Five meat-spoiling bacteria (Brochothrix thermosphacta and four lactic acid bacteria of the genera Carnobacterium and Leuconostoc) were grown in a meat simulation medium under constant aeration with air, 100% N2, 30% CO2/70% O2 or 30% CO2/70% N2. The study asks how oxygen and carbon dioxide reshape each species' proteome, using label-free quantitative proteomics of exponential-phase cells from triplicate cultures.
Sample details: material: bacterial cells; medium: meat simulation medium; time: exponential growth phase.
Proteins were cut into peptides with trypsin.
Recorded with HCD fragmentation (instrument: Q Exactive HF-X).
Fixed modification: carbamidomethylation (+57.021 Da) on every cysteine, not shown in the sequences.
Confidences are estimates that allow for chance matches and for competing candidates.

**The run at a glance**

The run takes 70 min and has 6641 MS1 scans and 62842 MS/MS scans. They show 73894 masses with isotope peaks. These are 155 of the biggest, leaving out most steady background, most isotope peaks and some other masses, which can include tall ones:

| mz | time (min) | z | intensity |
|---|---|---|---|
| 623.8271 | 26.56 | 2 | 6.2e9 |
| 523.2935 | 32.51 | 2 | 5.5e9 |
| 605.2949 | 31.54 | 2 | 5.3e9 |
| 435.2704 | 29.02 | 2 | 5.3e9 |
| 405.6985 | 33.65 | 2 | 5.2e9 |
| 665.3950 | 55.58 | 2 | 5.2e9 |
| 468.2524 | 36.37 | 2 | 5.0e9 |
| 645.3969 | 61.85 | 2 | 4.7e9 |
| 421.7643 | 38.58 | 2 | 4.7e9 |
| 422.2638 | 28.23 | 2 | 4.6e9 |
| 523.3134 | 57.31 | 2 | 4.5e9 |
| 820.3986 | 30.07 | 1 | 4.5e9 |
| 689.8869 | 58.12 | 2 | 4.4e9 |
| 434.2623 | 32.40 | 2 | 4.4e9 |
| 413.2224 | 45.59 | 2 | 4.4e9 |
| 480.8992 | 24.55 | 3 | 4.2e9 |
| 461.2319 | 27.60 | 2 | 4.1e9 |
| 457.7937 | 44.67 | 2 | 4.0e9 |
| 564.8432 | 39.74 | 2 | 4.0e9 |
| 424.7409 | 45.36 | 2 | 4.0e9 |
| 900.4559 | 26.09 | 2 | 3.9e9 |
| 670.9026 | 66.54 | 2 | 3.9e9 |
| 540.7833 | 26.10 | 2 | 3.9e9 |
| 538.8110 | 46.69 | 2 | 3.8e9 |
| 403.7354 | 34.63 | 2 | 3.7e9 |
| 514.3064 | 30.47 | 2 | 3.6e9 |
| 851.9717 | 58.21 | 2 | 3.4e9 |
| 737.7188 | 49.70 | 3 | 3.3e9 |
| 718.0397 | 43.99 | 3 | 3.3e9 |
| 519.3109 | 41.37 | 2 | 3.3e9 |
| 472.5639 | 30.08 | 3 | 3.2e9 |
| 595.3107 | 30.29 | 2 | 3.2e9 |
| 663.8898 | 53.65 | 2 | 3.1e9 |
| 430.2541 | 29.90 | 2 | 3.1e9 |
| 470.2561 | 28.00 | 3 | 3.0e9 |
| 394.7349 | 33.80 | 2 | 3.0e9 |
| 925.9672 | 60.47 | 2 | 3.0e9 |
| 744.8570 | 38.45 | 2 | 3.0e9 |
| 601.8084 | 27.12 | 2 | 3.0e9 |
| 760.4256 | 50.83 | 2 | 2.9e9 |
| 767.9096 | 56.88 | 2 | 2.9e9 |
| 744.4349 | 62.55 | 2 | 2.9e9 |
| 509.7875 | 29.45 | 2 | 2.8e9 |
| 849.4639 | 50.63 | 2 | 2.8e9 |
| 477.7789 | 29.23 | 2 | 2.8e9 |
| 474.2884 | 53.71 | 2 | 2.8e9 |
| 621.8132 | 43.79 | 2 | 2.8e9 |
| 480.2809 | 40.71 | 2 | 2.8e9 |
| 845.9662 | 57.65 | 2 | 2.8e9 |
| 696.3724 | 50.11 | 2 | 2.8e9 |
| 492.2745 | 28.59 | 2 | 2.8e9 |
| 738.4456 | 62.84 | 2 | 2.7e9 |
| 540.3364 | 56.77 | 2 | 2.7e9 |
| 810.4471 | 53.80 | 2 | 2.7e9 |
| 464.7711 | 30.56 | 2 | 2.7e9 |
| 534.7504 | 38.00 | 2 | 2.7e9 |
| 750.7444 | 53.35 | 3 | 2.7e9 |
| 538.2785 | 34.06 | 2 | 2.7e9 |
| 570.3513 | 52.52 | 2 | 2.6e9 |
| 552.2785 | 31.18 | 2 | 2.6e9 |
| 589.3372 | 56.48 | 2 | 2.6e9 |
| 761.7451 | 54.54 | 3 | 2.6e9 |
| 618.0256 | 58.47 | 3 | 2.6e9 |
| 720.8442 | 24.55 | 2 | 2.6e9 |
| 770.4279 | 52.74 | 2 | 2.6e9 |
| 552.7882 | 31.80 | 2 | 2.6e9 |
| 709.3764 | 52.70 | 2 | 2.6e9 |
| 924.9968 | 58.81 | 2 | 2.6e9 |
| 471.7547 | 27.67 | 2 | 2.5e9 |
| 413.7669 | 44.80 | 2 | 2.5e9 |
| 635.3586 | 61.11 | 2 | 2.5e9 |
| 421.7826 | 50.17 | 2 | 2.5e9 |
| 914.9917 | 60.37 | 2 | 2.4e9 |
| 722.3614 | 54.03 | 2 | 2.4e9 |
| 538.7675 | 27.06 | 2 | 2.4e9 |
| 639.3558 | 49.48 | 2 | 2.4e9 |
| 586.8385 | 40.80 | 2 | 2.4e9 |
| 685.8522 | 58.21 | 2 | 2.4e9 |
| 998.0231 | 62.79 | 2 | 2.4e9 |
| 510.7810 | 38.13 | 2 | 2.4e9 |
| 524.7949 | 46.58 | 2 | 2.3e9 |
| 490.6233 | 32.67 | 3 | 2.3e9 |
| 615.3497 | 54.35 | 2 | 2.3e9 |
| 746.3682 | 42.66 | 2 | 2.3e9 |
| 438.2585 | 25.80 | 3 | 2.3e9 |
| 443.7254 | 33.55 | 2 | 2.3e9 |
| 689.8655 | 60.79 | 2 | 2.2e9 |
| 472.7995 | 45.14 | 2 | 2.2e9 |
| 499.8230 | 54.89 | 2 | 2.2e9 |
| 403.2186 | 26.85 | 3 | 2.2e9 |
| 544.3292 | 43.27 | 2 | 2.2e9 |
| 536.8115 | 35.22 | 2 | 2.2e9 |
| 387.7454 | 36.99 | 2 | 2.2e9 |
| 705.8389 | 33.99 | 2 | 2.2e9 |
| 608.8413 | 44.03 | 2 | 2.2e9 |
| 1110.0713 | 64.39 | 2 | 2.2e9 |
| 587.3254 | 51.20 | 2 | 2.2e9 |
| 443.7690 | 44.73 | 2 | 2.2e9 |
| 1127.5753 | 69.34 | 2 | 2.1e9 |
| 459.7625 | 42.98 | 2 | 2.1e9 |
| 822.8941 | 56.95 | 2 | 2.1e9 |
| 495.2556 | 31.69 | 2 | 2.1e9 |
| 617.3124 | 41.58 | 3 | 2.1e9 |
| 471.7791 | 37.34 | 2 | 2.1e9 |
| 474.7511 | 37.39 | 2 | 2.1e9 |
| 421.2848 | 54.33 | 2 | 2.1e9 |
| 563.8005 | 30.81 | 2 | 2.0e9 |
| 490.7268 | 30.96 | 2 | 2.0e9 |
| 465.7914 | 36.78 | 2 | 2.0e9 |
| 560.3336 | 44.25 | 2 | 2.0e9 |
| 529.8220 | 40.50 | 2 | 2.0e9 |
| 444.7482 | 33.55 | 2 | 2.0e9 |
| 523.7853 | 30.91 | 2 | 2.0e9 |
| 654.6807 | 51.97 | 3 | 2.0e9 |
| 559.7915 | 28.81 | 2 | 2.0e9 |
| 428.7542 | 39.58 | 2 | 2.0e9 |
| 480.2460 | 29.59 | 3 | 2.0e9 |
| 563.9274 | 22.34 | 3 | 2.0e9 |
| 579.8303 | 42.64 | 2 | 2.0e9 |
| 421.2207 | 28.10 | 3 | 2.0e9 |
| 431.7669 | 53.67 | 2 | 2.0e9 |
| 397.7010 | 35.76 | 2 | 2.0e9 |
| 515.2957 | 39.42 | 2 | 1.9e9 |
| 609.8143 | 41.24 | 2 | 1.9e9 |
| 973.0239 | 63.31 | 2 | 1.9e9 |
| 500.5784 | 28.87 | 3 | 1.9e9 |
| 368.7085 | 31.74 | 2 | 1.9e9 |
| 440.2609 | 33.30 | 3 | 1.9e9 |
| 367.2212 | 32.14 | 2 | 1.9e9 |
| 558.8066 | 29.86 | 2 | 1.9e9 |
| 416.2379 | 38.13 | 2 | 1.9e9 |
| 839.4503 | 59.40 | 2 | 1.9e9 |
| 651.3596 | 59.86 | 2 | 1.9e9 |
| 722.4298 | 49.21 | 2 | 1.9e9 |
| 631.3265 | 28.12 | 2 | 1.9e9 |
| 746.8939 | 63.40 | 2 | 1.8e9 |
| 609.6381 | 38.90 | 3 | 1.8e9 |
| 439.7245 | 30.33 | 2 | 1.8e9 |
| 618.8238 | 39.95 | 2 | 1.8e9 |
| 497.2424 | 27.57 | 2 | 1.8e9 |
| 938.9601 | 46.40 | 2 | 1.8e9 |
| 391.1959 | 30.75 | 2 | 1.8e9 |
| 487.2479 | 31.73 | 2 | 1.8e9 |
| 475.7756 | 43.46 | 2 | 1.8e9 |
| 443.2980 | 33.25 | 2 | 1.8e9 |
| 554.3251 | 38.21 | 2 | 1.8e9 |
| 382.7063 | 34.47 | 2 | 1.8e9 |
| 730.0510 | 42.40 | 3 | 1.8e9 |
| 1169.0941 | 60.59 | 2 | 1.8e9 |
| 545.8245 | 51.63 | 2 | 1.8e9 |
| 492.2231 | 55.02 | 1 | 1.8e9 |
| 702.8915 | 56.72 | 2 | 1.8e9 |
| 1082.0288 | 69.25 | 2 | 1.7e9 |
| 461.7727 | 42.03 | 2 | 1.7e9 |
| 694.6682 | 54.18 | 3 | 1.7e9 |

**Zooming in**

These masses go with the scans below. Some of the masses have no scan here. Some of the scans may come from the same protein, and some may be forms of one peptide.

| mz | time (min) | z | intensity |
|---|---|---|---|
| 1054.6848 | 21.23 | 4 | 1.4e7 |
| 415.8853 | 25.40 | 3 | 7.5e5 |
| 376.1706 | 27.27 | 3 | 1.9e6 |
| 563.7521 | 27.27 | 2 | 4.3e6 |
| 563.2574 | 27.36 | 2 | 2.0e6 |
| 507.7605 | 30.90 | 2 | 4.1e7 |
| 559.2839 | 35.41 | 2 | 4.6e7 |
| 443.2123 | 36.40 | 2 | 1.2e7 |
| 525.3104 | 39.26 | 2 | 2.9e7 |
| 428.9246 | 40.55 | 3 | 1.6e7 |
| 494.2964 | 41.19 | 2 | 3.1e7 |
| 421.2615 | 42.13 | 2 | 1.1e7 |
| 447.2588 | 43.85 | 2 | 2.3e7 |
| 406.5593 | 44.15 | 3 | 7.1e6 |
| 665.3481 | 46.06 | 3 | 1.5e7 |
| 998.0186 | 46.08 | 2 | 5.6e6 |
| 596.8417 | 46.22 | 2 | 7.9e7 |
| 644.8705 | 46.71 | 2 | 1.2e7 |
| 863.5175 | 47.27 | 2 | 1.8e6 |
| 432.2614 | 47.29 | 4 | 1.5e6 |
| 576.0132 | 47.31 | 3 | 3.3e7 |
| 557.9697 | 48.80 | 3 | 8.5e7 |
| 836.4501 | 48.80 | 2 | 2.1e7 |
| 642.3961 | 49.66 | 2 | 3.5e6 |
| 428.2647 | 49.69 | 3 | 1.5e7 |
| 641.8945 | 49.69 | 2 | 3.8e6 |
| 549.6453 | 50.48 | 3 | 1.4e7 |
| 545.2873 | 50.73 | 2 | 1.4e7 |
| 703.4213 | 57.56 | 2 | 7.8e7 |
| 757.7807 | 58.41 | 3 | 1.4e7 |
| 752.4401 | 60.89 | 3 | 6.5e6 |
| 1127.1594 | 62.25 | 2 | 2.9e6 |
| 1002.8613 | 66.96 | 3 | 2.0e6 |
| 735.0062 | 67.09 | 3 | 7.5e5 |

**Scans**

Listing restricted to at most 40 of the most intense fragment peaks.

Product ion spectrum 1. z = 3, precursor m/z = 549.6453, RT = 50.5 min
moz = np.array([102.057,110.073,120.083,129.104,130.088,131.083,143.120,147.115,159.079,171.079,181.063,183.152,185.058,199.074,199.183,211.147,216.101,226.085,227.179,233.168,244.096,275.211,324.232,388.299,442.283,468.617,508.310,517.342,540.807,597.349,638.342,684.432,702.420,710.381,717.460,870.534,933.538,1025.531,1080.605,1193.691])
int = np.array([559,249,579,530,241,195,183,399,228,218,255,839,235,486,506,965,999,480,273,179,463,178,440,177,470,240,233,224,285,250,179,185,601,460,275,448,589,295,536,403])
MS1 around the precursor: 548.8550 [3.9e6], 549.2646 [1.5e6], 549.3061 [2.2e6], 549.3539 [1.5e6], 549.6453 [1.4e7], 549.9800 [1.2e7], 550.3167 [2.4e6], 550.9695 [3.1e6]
Sequence: NEPLLFSETVELKK
Probability: 0.99
Ions assigned:
- 102.06: E immonium
- 120.08: F immonium
- 129.10: y1-H2O+
- 130.09: y1-NH3+
- 147.12: y1+
- 183.15: int PL-CO
- 199.18: int LL-CO
- 211.15: int PL
- 216.10: a2+
- 226.09: b2-H2O+
- 227.18: int LL
- 244.10: b2+
- 275.21: y2+
- 324.23: int PLL
- 388.30: y3+
- 468.62: y12+++
- 517.34: y4+
- 540.81: y9++
- 597.35: y10++
- 702.42: y12++
- 717.46: y6+
- 933.54: y8+
- 1080.61: y9+
- 1193.69: y10+

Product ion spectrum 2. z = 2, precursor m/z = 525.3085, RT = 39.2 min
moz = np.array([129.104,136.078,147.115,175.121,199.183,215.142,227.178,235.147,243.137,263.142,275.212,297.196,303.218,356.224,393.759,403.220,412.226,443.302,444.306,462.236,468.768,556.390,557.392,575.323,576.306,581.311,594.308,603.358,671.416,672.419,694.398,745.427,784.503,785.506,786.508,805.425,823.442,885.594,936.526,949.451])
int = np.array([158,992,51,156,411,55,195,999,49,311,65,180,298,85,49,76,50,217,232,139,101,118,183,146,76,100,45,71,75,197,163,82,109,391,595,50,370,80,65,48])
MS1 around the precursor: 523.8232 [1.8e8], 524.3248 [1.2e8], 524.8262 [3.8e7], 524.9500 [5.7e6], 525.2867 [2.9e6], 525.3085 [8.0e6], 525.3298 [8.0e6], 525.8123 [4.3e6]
Sequence: LLELYDKR
Probability: 0.99
Ions assigned:
- 136.08: Y immonium
- 175.12: y1+
- 199.18: a2+
- 227.18: b2+
- 303.22: y2+
- 356.22: b3+
- 403.22: y6-H2O++
- 412.23: y6++
- 468.77: y7++
- 581.31: y4+
- 694.40: y5+
- 805.43: y6-H2O+
- 823.44: y6+
- 936.53: y7+
Probable co-eluting peptide: YVIDLPAKK, charge 2, m/z 523.82; its peaks: y1+ 147.12, b2+ 263.14, y2+ 275.21, y4+ 443.30, y5+ 556.39, y6+ 671.42, y7+ 784.50

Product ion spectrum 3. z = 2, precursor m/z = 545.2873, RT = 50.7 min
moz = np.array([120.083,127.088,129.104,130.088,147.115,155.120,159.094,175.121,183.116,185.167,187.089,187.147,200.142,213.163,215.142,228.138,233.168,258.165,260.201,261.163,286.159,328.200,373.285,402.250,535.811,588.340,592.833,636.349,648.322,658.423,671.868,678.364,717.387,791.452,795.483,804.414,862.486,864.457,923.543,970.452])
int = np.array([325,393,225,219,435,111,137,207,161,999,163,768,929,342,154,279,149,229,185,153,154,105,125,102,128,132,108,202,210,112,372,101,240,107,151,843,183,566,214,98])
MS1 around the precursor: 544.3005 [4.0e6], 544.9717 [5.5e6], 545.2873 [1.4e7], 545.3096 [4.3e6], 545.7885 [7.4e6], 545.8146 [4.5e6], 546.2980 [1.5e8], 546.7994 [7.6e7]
Sequence: VWGVMDNLR
Probability: 0.98
Ions assigned:
- 159.09: W immonium
- 175.12: y1+
- 258.17: a2+
- 286.16: b2+
- 402.25: y3+
- 648.32: y5+
- 804.41: y7+

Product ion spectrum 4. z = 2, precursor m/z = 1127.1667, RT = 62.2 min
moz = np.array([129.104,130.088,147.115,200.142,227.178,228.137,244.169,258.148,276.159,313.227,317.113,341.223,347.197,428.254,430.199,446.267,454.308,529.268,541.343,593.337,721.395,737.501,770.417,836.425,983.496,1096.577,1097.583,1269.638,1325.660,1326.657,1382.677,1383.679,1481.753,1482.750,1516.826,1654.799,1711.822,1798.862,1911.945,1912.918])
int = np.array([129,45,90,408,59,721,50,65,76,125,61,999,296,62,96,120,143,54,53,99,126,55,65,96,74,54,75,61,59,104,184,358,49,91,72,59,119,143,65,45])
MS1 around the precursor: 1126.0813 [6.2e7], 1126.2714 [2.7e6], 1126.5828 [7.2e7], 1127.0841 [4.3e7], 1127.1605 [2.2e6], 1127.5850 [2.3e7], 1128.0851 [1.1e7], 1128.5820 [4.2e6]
Sequence: SLKPVLVPMLIEANEIYVPK
Probability: 0.60
Ions assigned:
- 130.09: y1-NH3+
- 147.12: y1+
- 244.17: y2+
- 737.50: b7+
- 1516.83: y13+

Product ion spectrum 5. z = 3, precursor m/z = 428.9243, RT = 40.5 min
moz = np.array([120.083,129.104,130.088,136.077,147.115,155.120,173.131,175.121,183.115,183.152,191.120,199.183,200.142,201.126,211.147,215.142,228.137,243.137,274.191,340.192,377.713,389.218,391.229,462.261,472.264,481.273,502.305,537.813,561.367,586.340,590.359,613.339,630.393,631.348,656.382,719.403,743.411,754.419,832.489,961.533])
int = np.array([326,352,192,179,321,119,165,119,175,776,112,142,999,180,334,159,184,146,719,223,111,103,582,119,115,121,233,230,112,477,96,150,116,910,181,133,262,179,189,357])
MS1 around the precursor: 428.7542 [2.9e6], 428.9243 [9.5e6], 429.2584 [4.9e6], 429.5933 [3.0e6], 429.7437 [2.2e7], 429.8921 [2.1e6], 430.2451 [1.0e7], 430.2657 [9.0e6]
Sequence: LPIEIEKDTVK
Probability: 0.99
Ions assigned:
- 129.10: y1-H2O+
- 130.09: y1-NH3+
- 147.12: y1+
- 183.15: a2+
- 211.15: b2+
- 340.19: int PIE
- 391.23: y10+++
- 462.26: y4+
- 472.26: y8-H2O++
- 481.27: y8++
- 537.81: y9++
- 586.34: y10++
- 590.36: y5+
- 719.40: y6+
- 832.49: y7+
- 961.53: y8+

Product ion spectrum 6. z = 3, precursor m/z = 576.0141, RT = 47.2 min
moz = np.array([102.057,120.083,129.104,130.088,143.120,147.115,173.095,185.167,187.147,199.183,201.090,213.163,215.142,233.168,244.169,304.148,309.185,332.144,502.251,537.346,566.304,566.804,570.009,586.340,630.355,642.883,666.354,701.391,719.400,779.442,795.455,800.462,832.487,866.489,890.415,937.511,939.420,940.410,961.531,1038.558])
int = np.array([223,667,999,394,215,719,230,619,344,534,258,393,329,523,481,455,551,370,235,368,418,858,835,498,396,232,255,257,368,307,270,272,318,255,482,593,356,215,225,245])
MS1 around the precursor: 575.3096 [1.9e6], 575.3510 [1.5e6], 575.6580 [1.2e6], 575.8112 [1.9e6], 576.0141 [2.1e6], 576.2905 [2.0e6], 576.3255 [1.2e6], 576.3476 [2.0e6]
Compared with scan 5, this peptide measures about 441.27 Da heavier. The peaks in common include that scan's y1+, y6+, y7+, y8+ and y10++.
Sequence: EAIKLPIEIEKDTVK
Probability: 0.99
Ions assigned:
- 102.06: a1+
- 129.10: y1-H2O+
- 130.09: y1-NH3+
- 147.12: y1+
- 173.10: a2+
- 201.09: b2+
- 537.35: b5-H2O+
- 570.01: precursor-H2O+++
- 586.34: y10++
- 642.88: y11++
- 701.39: y6-H2O+
- 719.40: y6+
- 832.49: y7+
- 961.53: y8+

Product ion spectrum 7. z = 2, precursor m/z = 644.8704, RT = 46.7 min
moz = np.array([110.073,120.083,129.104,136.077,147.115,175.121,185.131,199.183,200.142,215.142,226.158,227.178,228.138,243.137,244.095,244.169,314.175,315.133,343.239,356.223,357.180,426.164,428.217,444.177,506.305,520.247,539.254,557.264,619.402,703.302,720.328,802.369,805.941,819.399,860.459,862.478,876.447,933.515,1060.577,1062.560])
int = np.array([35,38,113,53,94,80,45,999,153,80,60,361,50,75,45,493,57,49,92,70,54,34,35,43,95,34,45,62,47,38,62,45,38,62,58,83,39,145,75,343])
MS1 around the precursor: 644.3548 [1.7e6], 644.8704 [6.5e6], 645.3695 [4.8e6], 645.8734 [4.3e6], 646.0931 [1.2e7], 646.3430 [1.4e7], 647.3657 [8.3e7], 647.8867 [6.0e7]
Sequence: LIEANEIYVPK
Probability: 0.95
Other possibilities: LIEANELYVPK 0.05
Ions assigned, taking the likeliest candidate:
- 129.10: y1-H2O+
- 136.08: Y immonium
- 147.12: y1+
- 199.18: a2+
- 215.14: int IE-CO
- 226.16: y2-H2O+
- 227.18: b2+
- 243.14: int IE
- 244.10: int NE
- 244.17: y2+
- 314.18: int IEA
- 315.13: int EAN
- 343.24: y3+
- 356.22: b3+
- 357.18: int NEI
- 428.22: int IEAN
- 444.18: int EANE
- 506.31: y4+
- 520.25: int NEIY
- 862.48: y7+
- 933.52: y8+
- 1062.56: y9+

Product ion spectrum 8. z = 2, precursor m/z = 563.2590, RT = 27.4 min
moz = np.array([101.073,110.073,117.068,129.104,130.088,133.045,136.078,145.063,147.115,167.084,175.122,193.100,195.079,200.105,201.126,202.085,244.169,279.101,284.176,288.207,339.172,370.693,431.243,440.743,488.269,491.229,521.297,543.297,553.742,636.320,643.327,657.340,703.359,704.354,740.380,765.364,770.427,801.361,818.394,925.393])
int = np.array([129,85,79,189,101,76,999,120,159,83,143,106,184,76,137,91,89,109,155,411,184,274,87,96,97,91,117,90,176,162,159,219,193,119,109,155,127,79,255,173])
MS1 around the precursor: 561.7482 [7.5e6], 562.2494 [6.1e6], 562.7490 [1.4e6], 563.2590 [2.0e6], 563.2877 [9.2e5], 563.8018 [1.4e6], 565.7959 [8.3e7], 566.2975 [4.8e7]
Sequence: SGYDTNGFHK
Probability: 0.99
Ions assigned:
- 110.07: H immonium
- 117.07: a2+
- 129.10: y1-H2O+
- 130.09: y1-NH3+
- 136.08: Y immonium
- 145.06: b2+
- 147.12: y1+
- 284.18: y2+
- 431.24: y3+
- 488.27: y4+
- 491.23: y8++
- 703.36: y6+
- 801.36: y7-NH3+
- 818.39: y7+

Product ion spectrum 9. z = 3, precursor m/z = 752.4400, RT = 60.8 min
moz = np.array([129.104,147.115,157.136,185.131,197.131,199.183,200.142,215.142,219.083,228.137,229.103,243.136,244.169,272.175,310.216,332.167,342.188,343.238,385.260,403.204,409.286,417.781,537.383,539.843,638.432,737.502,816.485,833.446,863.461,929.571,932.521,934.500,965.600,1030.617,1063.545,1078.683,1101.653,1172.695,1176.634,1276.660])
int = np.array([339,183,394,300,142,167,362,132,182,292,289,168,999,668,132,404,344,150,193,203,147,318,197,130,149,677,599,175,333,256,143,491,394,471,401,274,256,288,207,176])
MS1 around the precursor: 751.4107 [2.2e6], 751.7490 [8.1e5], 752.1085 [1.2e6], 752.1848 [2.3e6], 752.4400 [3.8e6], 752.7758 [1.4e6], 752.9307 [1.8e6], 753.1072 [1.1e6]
Sequence: SLKPVLVPMLIEAN(+0.98)EIYVPK isolated at M+1
Probability: 0.90
Ions assigned:
- 129.10: y1-H2O+
- 147.12: y1+
- 244.17: y2+
- 310.22: int PVL
- 342.19: int PML
- 343.24: y3+
- 409.29: int PVLV
- 417.78: b8++
- 539.84: b10++
- 638.43: b6+
- 737.50: b7+
- 863.46: y7+
- 934.50: y8+
- 965.60: b9+
- 1063.55: y9+
- 1078.68: b10+
- 1176.63: y10+

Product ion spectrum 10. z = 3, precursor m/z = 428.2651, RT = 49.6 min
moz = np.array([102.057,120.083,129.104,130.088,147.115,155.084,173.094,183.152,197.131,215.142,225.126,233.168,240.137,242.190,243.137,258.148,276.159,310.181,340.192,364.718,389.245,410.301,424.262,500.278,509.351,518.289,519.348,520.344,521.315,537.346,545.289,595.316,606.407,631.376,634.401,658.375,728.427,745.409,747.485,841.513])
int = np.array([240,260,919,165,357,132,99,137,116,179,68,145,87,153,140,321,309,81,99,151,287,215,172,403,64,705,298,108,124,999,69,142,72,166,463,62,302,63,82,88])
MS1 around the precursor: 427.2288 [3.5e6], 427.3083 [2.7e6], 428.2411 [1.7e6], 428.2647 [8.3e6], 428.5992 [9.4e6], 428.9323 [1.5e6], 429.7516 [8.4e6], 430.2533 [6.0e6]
Against scan 6, the neutral mass is about 443.25 Da lighter. Shared peaks include scan 6's y1+. Shifted by that mass, divided by the ion's charge: that scan's y6+ to 276.16 (y2+ here), y7+ to 389.25 (y3+ here), y8+ to 518.29 (y4+ here), y10++ to 364.72 (y6++ here).
Sequence: EAIKLPIEIEK
Probability: 0.95
Ions assigned:
- 102.06: a1+
- 129.10: y1-H2O+
- 130.09: y1-NH3+
- 147.12: y1+
- 173.09: a2+
- 215.14: int IE-CO
- 225.13: int IE-H2O
- 242.19: int IK
- 243.14: int IE
- 258.15: y2-H2O+
- 276.16: y2+
- 340.19: int PIE
- 364.72: y6++
- 389.25: y3+
- 424.26: b4-H2O+
- 500.28: y4-H2O+
- 518.29: y4+
- 537.35: b5-H2O+
- 631.38: y5+
- 634.40: b6-H2O+
- 728.43: y6+
- 747.49: b7-H2O+
- 841.51: y7+

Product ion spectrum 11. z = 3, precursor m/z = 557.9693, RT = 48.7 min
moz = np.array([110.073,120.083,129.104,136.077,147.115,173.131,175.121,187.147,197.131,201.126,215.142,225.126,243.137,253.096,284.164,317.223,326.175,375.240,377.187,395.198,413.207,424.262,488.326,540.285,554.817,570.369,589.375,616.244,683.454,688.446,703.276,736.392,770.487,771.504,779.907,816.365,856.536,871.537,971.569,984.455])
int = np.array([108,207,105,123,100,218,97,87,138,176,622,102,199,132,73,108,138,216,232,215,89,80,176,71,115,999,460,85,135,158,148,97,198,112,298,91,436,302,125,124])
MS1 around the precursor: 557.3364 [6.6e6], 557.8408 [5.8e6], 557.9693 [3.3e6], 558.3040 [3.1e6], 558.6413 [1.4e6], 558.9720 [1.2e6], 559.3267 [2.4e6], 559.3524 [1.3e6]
Sequence: ISDFTHDPAVTISLR
Probability: 0.99
Ions assigned:
- 110.07: H immonium
- 120.08: F immonium
- 173.13: a2+
- 175.12: y1+
- 187.15: int TI-CO
- 197.13: int TI-H2O
- 201.13: b2+
- 215.14: int TI
- 253.10: int HD
- 375.24: y3+
- 488.33: y4+
- 554.82: y10++
- 589.38: y5+
- 688.45: y6+
- 736.39: y13++
- 779.91: y14++
- 816.37: b7+
- 856.54: y8+
- 971.57: y9+
- 984.46: b9+
Probable co-eluting peptide: ELTSLPGVGIK, charge 2, m/z 557.34; its peaks: y1+ 147.12, b2+ 243.14, y3+ 317.22, y6+ 570.37, y7+ 683.45, y8+ 770.49, y9+ 871.54

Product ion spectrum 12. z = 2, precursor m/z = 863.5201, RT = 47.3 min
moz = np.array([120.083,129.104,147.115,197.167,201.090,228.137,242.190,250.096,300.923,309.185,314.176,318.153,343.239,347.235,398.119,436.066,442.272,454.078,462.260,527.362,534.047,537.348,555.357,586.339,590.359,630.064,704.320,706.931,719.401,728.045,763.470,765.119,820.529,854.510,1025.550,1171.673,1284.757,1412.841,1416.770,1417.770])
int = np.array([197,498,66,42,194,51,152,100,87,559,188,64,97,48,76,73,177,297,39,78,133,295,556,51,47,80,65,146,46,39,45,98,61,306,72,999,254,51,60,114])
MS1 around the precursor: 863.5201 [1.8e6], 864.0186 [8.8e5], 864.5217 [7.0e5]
The same neutral mass as scan 6, at another charge and at about the same time. Shared peaks include that scan's b2+, y1+, y6+ and y10++.
Sequence: EAIKLPIEIEKDTVK
Probability: 0.90
Ions assigned:
- 129.10: y1-H2O+
- 147.12: y1+
- 201.09: b2+
- 242.19: int IK
- 314.18: b3+
- 347.24: y3+
- 442.27: b4+
- 462.26: y4+
- 527.36: a5+
- 537.35: b5-H2O+
- 555.36: b5+
- 586.34: y10++
- 590.36: y5+
- 706.93: y12++
- 719.40: y6+
- 763.47: y13++
- 854.51: precursor-H2O++
- 1171.67: y10+
- 1284.76: y11+
- 1412.84: y12+

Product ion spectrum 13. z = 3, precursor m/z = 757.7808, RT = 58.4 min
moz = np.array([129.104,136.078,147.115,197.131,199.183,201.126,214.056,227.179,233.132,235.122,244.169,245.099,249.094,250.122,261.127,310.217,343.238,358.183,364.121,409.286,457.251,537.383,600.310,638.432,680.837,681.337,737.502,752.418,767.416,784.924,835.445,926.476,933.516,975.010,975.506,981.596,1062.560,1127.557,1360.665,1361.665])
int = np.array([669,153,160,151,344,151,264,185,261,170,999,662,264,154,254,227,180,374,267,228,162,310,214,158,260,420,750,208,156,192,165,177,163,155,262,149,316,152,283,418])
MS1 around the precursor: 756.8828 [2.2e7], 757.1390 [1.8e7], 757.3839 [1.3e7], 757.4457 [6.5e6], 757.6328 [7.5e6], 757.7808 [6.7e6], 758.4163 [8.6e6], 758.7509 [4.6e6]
Sequence: SLKPVLVPM(+15.99)LIEANEIYVPK isolated at M+2
Probability: 0.90
Ions assigned:
- 129.10: y1-H2O+
- 136.08: Y immonium
- 147.12: y1+
- 201.13: b2+
- 244.17: y2+
- 310.22: int PVL
- 343.24: y3+
- 358.18: int PM(+15.99)L
- 409.29: int PVLV
- 457.25: int LVPM(+15.99)
- 600.31: int PM(+15.99)LIE
- 638.43: b6+
- 737.50: b7+
- 933.52: y8+
- 981.60: b9+
- 1062.56: y9+

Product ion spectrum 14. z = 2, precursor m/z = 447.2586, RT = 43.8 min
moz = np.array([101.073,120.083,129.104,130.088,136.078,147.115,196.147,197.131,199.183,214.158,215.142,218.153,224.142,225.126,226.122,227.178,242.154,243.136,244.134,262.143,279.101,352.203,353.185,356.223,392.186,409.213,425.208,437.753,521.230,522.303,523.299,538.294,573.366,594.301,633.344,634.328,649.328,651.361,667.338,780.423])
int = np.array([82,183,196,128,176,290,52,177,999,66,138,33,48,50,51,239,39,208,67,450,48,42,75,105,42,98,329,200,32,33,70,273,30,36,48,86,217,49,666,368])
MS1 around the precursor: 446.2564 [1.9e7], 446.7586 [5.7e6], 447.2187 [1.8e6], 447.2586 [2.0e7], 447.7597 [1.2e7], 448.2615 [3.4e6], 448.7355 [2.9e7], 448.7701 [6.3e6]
Relative to scan 2, this peptide measures about 156.10 Da lighter. Shared peaks include scan 2's b2+ and b3+. Moved by the same mass: that scan's y2+ to 147.12 (y1+ here), y4+ to 425.21 (y3+ here), y5+ to 538.29 (y4+ here), y6+ to 667.34 (y5+ here), y7+ to 780.42 (y6+ here).
Sequence: LLELYDK
Probability: 0.99
Ions assigned:
- 129.10: y1-H2O+
- 130.09: y1-NH3+
- 136.08: Y immonium
- 147.12: y1+
- 199.18: a2+
- 215.14: int LE-CO
- 225.13: int LE-H2O
- 227.18: b2+
- 243.14: int LE
- 244.13: y2-H2O+
- 262.14: y2+
- 279.10: int YD
- 356.22: b3+
- 392.19: int LYD
- 425.21: y3+
- 521.23: int ELYD
- 538.29: y4+
- 649.33: y5-H2O+
- 667.34: y5+
- 780.42: y6+

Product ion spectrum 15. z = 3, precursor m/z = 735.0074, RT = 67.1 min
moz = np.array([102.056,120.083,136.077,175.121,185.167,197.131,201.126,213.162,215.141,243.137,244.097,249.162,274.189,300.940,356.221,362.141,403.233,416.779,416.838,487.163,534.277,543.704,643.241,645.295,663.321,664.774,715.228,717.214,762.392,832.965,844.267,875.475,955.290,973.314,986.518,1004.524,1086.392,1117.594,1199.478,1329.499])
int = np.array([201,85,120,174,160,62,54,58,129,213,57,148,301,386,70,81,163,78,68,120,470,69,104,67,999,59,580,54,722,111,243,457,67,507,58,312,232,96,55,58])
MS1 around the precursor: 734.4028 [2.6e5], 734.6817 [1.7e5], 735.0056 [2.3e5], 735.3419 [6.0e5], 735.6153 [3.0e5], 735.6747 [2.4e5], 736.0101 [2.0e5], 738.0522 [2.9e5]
Sequence: no confident match

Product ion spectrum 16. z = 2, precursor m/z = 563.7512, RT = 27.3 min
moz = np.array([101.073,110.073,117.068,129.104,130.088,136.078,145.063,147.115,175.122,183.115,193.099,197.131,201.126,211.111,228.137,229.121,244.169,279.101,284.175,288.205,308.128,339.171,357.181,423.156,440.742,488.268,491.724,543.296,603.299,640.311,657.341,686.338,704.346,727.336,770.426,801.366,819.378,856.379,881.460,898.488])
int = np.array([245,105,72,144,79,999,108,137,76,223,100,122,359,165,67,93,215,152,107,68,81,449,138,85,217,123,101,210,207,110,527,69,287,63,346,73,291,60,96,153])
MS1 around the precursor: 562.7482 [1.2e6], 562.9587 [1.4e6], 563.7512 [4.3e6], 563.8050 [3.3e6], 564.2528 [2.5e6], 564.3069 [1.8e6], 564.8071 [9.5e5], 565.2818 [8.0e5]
Against scan 8, this peptide measures about 0.98 Da heavier. The peaks in common include that scan's b2+, y1+, y2+ and y4+. Moved by the same mass, divided by the ion's charge: scan 8's y6+ to 704.35, y7+ to 819.38, y8++ to 491.72.
Sequence: SGYDTN(+0.98)GFHK
Probability: 0.99
Ions assigned:
- 110.07: H immonium
- 117.07: a2+
- 129.10: y1-H2O+
- 130.09: y1-NH3+
- 136.08: Y immonium
- 145.06: b2+
- 147.12: y1+
- 284.18: y2+
- 308.13: b3+
- 423.16: b4+
- 488.27: y4+
- 491.72: y8++
- 603.30: y5+
- 686.34: y6-H2O+
- 704.35: y6+
- 801.37: y7-H2O+
- 819.38: y7+

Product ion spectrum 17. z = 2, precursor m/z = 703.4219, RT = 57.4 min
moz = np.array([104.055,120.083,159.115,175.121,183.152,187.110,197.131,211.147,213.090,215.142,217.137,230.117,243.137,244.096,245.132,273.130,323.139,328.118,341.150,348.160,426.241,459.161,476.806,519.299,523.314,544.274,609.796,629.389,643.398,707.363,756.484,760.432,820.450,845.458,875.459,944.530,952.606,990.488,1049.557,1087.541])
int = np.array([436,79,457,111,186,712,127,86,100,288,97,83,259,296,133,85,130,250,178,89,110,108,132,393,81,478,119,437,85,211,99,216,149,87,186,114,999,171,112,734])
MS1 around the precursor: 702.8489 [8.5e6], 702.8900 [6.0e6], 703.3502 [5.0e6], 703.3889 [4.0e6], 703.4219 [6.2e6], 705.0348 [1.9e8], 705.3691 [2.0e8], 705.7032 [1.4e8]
Sequence: ENPLPVILAGVQR
Probability: 0.99
Ions assigned:
- 175.12: y1+
- 244.10: b2+
- 323.14: b3-H2O+
- 341.15: b3+
- 476.81: y9++
- 643.40: y6+
- 756.48: y7+
- 952.61: y9+
Probable co-eluting peptide: SVMPDDMPLLMR, charge 2, m/z 702.85; its peaks: b2+ 187.11, y5+ 629.39, y6+ 760.43, y7+ 875.46, y8+ 990.49, y9+ 1087.54

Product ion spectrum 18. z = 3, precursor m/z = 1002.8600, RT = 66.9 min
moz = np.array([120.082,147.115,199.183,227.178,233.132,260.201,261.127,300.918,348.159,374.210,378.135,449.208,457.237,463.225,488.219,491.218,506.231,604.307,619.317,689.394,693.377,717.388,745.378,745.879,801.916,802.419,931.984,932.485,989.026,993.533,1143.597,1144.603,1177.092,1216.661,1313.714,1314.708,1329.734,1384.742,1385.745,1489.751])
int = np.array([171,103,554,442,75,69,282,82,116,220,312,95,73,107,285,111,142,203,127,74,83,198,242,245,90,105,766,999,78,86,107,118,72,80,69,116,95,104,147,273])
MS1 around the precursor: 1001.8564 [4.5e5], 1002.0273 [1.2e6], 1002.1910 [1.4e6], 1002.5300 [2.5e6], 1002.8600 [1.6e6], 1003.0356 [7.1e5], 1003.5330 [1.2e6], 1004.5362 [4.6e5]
Sequence: none found

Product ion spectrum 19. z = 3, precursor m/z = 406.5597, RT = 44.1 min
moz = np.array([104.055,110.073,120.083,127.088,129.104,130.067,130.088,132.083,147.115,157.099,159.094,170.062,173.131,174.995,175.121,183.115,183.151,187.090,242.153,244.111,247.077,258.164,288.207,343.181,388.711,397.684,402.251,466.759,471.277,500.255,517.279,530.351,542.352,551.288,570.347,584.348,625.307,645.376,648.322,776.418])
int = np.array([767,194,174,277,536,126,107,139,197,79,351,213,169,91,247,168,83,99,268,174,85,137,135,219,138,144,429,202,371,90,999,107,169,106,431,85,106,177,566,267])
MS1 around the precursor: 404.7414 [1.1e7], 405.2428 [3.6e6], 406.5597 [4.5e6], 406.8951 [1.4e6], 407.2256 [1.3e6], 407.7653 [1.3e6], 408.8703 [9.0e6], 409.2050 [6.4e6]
Against scan 3, this peptide measures about 128.10 Da heavier. The peaks in common include scan 3's y1+, y3+ and y5+.
Sequence: KVWGVMDNLR
Probability: 0.99
Ions assigned:
- 104.06: M immonium
- 129.10: int GV-CO
- 157.10: int GV
- 159.09: W immonium
- 175.12: y1+
- 244.11: int WG
- 247.08: int MD
- 288.21: y2+
- 343.18: int VWG
- 402.25: y3+
- 471.28: b4+
- 500.26: y4-NH3+
- 517.28: y4+
- 542.35: a5+
- 570.35: b5+
- 648.32: y5+

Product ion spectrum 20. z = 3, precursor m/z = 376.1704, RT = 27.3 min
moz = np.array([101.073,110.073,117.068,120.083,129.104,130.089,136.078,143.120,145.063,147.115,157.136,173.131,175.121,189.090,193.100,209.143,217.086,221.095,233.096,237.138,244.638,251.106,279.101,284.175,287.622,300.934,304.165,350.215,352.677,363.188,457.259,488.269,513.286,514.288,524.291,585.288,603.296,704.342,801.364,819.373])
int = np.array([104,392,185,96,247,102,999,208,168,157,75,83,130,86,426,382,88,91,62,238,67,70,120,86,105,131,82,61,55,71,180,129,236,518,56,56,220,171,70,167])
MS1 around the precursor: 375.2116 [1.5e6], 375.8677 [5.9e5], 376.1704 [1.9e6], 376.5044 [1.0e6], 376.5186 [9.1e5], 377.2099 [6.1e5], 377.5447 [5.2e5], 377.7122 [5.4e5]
The same neutral mass as scan 16, at another charge and at about the same time. Shared peaks include scan 16's b2+, y1+, y2+, y4+, y5+, y6+ and y7+.
Sequence: SGYDTN(+0.98)GFHK
Probability: 0.99
Ions assigned:
- 110.07: H immonium
- 117.07: a2+
- 120.08: F immonium
- 129.10: y1-H2O+
- 130.09: y1-NH3+
- 136.08: Y immonium
- 145.06: b2+
- 147.12: y1+
- 189.09: int DT-CO
- 193.10: int GY-CO
- 217.09: int DT
- 221.10: int GY
- 244.64: y4++
- 251.11: int YD-CO
- 279.10: int YD
- 284.18: y2+
- 352.68: y6++
- 488.27: y4+
- 603.30: y5+
- 704.34: y6+
- 801.36: y7-H2O+
- 819.37: y7+

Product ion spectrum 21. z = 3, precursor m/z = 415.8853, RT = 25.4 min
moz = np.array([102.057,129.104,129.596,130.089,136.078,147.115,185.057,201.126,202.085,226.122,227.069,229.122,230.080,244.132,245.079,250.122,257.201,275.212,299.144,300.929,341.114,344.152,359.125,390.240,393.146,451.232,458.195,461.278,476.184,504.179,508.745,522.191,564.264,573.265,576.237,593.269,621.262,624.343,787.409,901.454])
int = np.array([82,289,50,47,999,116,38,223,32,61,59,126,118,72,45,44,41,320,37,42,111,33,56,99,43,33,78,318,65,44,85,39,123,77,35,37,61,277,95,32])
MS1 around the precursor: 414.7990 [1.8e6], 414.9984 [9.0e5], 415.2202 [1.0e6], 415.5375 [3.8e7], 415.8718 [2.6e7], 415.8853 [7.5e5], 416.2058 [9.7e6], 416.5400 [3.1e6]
Sequence: unknown

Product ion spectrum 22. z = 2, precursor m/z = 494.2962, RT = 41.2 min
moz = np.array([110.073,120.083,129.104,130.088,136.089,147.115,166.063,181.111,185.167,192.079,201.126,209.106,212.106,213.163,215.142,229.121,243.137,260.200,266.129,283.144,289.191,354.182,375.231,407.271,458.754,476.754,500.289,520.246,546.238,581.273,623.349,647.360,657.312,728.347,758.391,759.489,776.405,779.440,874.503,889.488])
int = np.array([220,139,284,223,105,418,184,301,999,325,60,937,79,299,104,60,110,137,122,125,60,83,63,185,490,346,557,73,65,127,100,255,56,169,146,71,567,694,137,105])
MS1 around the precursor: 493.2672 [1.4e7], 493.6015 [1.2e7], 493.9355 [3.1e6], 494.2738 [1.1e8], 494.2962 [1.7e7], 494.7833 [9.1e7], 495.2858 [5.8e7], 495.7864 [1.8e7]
Sequence: IDGTLIVEK
Probability: 0.55
Ions assigned:
- 130.09: y1-NH3+
- 147.12: y1+
- 201.13: a2+
- 229.12: b2+
- 375.23: y3+
- 874.50: y8+

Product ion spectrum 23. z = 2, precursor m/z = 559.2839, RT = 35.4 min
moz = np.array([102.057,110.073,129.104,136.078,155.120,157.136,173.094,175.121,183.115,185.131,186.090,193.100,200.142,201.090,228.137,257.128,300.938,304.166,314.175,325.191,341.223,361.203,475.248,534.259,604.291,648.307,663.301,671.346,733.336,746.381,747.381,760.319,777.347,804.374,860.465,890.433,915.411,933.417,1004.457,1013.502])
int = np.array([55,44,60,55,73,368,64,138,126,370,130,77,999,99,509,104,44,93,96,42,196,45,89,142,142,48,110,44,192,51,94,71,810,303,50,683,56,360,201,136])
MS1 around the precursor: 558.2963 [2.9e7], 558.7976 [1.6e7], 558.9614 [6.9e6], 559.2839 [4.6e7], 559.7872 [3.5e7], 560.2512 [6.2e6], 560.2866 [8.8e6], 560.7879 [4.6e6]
Sequence: NLINETEER
Probability: 0.99
Ions assigned:
- 102.06: E immonium
- 175.12: y1+
- 200.14: a2+
- 228.14: b2+
- 304.17: y2+
- 341.22: b3+
- 534.26: y4+
- 663.30: y5+
- 760.32: y6-NH3+
- 777.35: y6+
- 890.43: y7+

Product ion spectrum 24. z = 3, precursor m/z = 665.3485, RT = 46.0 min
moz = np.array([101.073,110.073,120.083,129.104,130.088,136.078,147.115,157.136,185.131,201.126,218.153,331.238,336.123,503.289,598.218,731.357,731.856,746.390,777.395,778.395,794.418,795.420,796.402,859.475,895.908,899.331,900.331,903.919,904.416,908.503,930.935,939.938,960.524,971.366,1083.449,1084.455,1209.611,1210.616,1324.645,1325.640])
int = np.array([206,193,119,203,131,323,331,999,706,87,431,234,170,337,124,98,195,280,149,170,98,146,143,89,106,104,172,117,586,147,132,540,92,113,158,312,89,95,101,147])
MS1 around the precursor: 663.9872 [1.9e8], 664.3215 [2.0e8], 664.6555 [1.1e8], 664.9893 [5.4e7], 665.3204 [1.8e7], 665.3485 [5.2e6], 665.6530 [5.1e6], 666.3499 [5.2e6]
Sequence: QTEHYYVLTLSQQEVR
Probability: 0.90
Ions assigned:
- 101.07: a1+
- 110.07: H immonium
- 136.08: Y immonium
- 746.39: y6+
- 796.40: b13++
- 859.48: y7+
- 960.52: y8+

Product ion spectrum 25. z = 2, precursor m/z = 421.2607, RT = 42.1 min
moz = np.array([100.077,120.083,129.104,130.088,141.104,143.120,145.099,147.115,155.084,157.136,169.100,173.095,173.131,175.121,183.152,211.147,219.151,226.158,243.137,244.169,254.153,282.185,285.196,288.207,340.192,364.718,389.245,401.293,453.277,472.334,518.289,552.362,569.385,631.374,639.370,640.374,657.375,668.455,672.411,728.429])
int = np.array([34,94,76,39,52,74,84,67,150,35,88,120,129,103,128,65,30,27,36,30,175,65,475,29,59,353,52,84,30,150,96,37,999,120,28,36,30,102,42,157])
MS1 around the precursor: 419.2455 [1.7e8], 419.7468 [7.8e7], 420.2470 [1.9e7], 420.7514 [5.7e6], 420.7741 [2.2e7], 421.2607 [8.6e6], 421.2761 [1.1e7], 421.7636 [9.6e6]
Relative to scan 10, the neutral mass is about 441.27 Da lighter. Shared peaks include scan 10's y1+, y3+, y4+, y5+, y6+ and y6++.
Sequence: LPIEIEK
Probability: 0.99
Ions assigned:
- 129.10: y1-H2O+
- 130.09: y1-NH3+
- 147.12: y1+
- 183.15: a2+
- 211.15: b2+
- 340.19: int PIE
- 364.72: y6++
- 389.25: y3+
- 453.28: b4+
- 518.29: y4+
- 631.37: y5+
- 728.43: y6+

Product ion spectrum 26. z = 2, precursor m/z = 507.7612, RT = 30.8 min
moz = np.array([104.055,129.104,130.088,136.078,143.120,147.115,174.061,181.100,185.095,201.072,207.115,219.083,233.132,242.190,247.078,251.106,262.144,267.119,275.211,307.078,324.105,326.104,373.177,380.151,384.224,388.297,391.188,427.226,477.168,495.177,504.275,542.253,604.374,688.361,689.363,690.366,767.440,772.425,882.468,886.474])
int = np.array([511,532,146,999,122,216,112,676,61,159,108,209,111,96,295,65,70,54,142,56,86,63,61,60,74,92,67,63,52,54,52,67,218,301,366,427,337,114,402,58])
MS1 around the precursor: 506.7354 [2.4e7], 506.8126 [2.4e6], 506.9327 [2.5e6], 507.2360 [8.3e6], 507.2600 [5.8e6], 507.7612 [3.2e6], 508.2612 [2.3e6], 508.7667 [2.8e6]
Sequence: MDYSELKK isolated at M+1
Probability: 0.99
Ions assigned:
- 104.06: M immonium
- 129.10: y1-H2O+
- 130.09: y1-NH3+
- 136.08: Y immonium
- 147.12: y1+
- 219.08: a2+
- 242.19: int LK
- 247.08: b2+
- 251.11: int YS
- 275.21: y2+
- 380.15: int YSE
- 384.22: y6++
- 388.30: y3+
- 495.18: int DYSE
- 604.37: y5+
- 767.44: y6+
- 882.47: y7+

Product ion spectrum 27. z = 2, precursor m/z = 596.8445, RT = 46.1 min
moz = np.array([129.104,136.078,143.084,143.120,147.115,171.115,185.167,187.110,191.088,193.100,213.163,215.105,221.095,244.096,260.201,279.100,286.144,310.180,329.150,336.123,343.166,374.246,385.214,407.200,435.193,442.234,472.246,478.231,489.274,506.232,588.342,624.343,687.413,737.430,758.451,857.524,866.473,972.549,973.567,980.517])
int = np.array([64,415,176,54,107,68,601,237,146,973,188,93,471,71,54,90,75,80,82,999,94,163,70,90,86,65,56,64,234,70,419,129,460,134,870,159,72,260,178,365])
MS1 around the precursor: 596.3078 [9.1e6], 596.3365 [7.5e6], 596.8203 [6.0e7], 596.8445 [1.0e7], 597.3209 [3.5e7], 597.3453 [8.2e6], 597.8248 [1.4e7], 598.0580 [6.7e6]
Sequence: LVNELSNIYK
Probability: 0.90
Ions assigned:
- 129.10: y1-H2O+
- 136.08: Y immonium
- 147.12: y1+
- 185.17: a2+
- 213.16: b2+
- 310.18: y2+
- 343.17: int VNE
- 624.34: y5+
- 737.43: y6+
- 866.47: y7+
- 980.52: y8+
Probable co-eluting peptide: GYDVAVVDNLK, charge 2, m/z 596.82; its peaks: b2+ 221.10, y2+ 260.20, b3+ 336.12, y3+ 374.25, b4+ 435.19, y4+ 489.27, b5+ 506.23, y5+ 588.34, y6+ 687.41, y7+ 758.45, y8+ 857.52, y9+ 972.55

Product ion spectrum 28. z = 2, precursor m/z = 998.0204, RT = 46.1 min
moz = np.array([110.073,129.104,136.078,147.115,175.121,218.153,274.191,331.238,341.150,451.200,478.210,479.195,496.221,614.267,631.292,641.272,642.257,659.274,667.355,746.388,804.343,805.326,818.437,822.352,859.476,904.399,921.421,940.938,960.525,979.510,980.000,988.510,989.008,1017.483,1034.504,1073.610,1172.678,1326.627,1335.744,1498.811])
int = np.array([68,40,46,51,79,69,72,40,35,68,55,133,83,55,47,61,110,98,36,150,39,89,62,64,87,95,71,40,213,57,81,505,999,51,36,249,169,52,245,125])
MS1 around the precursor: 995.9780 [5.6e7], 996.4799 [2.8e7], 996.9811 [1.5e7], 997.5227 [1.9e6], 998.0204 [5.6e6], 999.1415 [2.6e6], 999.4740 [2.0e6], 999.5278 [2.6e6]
Sequence: QTEHYYVLTLSQQEVR isolated at M+1
Probability: 0.99
Ions assigned:
- 110.07: H immonium
- 136.08: Y immonium
- 175.12: y1+
- 274.19: y2+
- 341.15: b3-H2O+
- 478.21: b4-H2O+
- 479.20: b4-NH3+
- 496.22: b4+
- 641.27: b5-H2O+
- 642.26: b5-NH3+
- 746.39: y6+
- 804.34: b6-H2O+
- 805.33: b6-NH3+
- 818.44: y13++
- 822.35: b6+
- 859.48: y7+
- 904.40: b7-NH3+
- 921.42: b7+
- 960.53: y8+
- 988.51: precursor-H2O++
- 989.01: precursor-NH3++
- 1017.48: b8-NH3+
- 1034.50: b8+
- 1073.61: y9+
- 1172.68: y10+
- 1335.74: y11+
- 1498.81: y12+

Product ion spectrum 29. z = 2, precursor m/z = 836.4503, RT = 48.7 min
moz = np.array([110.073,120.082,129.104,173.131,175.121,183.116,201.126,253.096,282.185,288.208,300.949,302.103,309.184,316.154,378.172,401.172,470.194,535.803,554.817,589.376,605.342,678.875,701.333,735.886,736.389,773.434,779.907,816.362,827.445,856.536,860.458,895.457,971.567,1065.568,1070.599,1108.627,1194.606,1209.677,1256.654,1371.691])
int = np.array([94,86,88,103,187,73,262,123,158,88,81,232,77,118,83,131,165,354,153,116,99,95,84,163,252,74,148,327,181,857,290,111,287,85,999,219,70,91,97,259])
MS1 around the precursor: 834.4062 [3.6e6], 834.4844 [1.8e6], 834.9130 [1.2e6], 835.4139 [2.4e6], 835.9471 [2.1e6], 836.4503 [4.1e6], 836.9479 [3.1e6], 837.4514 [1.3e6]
The same neutral mass as scan 11, at another charge and at about the same time. Recurring here: that scan's b7+, y1+, y5+, y8+, y9+, y10++, y13++ and y14++.
Sequence: ISDFTHDPAVTISLR
Probability: 0.99
Ions assigned:
- 110.07: H immonium
- 120.08: F immonium
- 173.13: a2+
- 175.12: y1+
- 183.12: b2-H2O+
- 201.13: b2+
- 253.10: int HD
- 288.21: y2+
- 316.15: b3+
- 554.82: y10++
- 589.38: y5+
- 605.34: y11++
- 678.88: y12++
- 701.33: b6+
- 736.39: y13++
- 779.91: y14++
- 816.36: b7+
- 827.45: precursor-H2O++
- 856.54: y8+
- 971.57: y9+
- 1108.63: y10+
- 1209.68: y11+

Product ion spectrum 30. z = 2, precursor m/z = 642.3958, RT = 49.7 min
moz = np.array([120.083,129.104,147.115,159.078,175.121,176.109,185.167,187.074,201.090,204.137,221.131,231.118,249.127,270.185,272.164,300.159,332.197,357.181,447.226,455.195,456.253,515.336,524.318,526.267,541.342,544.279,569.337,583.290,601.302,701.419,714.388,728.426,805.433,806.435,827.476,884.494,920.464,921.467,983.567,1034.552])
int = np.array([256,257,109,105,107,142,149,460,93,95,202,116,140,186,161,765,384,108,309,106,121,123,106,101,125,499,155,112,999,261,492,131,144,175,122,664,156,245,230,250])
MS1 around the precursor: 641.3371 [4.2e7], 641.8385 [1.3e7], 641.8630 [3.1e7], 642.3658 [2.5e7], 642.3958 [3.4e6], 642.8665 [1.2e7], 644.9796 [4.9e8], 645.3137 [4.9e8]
Sequence: no reliable match

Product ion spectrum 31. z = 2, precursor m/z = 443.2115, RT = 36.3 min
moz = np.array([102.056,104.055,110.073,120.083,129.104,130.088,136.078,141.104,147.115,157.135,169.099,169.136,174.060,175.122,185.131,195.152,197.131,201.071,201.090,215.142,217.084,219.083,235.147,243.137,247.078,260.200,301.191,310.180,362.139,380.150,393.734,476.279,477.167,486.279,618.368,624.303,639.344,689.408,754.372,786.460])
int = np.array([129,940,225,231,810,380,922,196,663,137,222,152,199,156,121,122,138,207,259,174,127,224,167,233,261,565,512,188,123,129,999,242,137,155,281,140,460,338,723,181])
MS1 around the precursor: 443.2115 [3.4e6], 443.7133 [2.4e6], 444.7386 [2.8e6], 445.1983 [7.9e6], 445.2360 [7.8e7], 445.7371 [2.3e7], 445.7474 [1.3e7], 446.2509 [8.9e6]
Sequence: MDYSELK
Probability: 0.90
Ions assigned:
- 102.06: E immonium
- 104.06: M immonium
- 129.10: y1-H2O+
- 130.09: y1-NH3+
- 136.08: Y immonium
- 147.12: y1+
- 215.14: int EL-CO
- 217.08: int SE
- 219.08: a2+
- 243.14: int EL
- 247.08: b2+
- 260.20: y2+
- 362.14: int YSE-H2O
- 380.15: int YSE
- 476.28: y4+
- 639.34: y5+
- 754.37: y6+

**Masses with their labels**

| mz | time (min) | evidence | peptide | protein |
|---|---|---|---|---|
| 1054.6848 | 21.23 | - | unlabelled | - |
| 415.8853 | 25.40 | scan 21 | unlabelled | - |
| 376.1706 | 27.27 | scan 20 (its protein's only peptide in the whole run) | SGYDTN(+0.98)GFHK | Peptidoglycan DD-metalloendopeptidase family protein (A0AAW9K439) (rests on one peptide) |
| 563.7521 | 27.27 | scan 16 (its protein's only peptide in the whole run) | SGYDTN(+0.98)GFHK | Peptidoglycan DD-metalloendopeptidase family protein (A0AAW9K439) (rests on one peptide) |
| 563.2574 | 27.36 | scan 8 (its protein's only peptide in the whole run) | SGYDTNGFHK | Peptidoglycan DD-metalloendopeptidase family protein (A0AAW9K439) (rests on one peptide) |
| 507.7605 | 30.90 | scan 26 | MDYSELKK isolated at M+1 | Uncharacterized protein (A0AAW9K5F7) |
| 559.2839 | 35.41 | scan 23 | NLINETEER | Uncharacterized protein (A0AAW9K5F7) |
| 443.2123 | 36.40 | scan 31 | MDYSELK | Uncharacterized protein (A0AAW9K5F7) |
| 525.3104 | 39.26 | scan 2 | LLELYDKR | Uncharacterized protein (A0AAW9K5F7) |
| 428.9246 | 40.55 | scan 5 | LPIEIEKDTVK | Uncharacterized protein (A0AAW9K5F7) |
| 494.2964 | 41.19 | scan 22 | IDGTLIVEK (uncertain) | YceD family protein (A0AAW9K9A7), if the peptide is right |
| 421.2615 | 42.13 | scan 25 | LPIEIEK | Uncharacterized protein (A0AAW9K5F7) |
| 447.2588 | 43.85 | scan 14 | LLELYDK | Uncharacterized protein (A0AAW9K5F7) |
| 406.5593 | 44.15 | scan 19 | KVWGVMDNLR | Uncharacterized protein (A0AAW9K5F7) |
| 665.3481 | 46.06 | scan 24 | QTEHYYVLTLSQQEVR | Uncharacterized protein (A0AAW9K5F7) |
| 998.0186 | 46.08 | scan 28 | QTEHYYVLTLSQQEVR isolated at M+1 | Uncharacterized protein (A0AAW9K5F7) |
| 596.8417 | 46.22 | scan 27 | LVNELSNIYK | Uncharacterized protein (A0AAW9K5F7) |
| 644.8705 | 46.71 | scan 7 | LIEANEIYVPK | YceD family protein (A0AAW9K9A7) |
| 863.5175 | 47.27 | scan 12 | EAIKLPIEIEKDTVK | Uncharacterized protein (A0AAW9K5F7) |
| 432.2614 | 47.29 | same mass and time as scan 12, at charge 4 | EAIKLPIEIEKDTVK | Uncharacterized protein (A0AAW9K5F7) |
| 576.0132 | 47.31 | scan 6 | EAIKLPIEIEKDTVK | Uncharacterized protein (A0AAW9K5F7) |
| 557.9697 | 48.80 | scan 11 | ISDFTHDPAVTISLR | Uncharacterized protein (A0AAW9K5F7) |
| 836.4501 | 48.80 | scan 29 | ISDFTHDPAVTISLR | Uncharacterized protein (A0AAW9K5F7) |
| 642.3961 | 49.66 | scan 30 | unlabelled | - |
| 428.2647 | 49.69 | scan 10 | EAIKLPIEIEK | Uncharacterized protein (A0AAW9K5F7) |
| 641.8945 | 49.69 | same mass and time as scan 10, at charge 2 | EAIKLPIEIEK | Uncharacterized protein (A0AAW9K5F7) |
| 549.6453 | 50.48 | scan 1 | NEPLLFSETVELKK | YceD family protein (A0AAW9K9A7) |
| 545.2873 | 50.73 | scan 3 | VWGVMDNLR | Uncharacterized protein (A0AAW9K5F7) |
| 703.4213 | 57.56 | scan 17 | ENPLPVILAGVQR | Uncharacterized protein (A0AAW9K5F7) |
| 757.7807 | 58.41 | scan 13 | SLKPVLVPM(+15.99)LIEANEIYVPK isolated at M+2 | YceD family protein (A0AAW9K9A7) |
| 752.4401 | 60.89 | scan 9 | SLKPVLVPMLIEAN(+0.98)EIYVPK isolated at M+1 | YceD family protein (A0AAW9K9A7) |
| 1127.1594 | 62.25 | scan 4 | SLKPVLVPMLIEANEIYVPK (uncertain) | YceD family protein (A0AAW9K9A7), if the peptide is right |
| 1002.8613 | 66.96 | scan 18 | unlabelled | - |
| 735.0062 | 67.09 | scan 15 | unlabelled | - |

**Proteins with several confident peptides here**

- Scans 1, 7, 9 and 13: 3 peptides of YceD family protein (RAK27_15860, A0AAW9K9A7). These scans cover residues 13-26 and 71-90 of its 186 residues. Scans 4 and 22 may belong here too.
- Scans 2, 3, 5, 6, 10, 11, 12, 14, 17, 19, 23, 24, 25, 26, 27, 28, 29 and 31: 15 peptides of Uncharacterized protein (RAK27_14960, A0AAW9K5F7). These scans cover residues 1-23, 40-66, 91-105, 121-136, 196-208 and 273-282 of its 359 residues.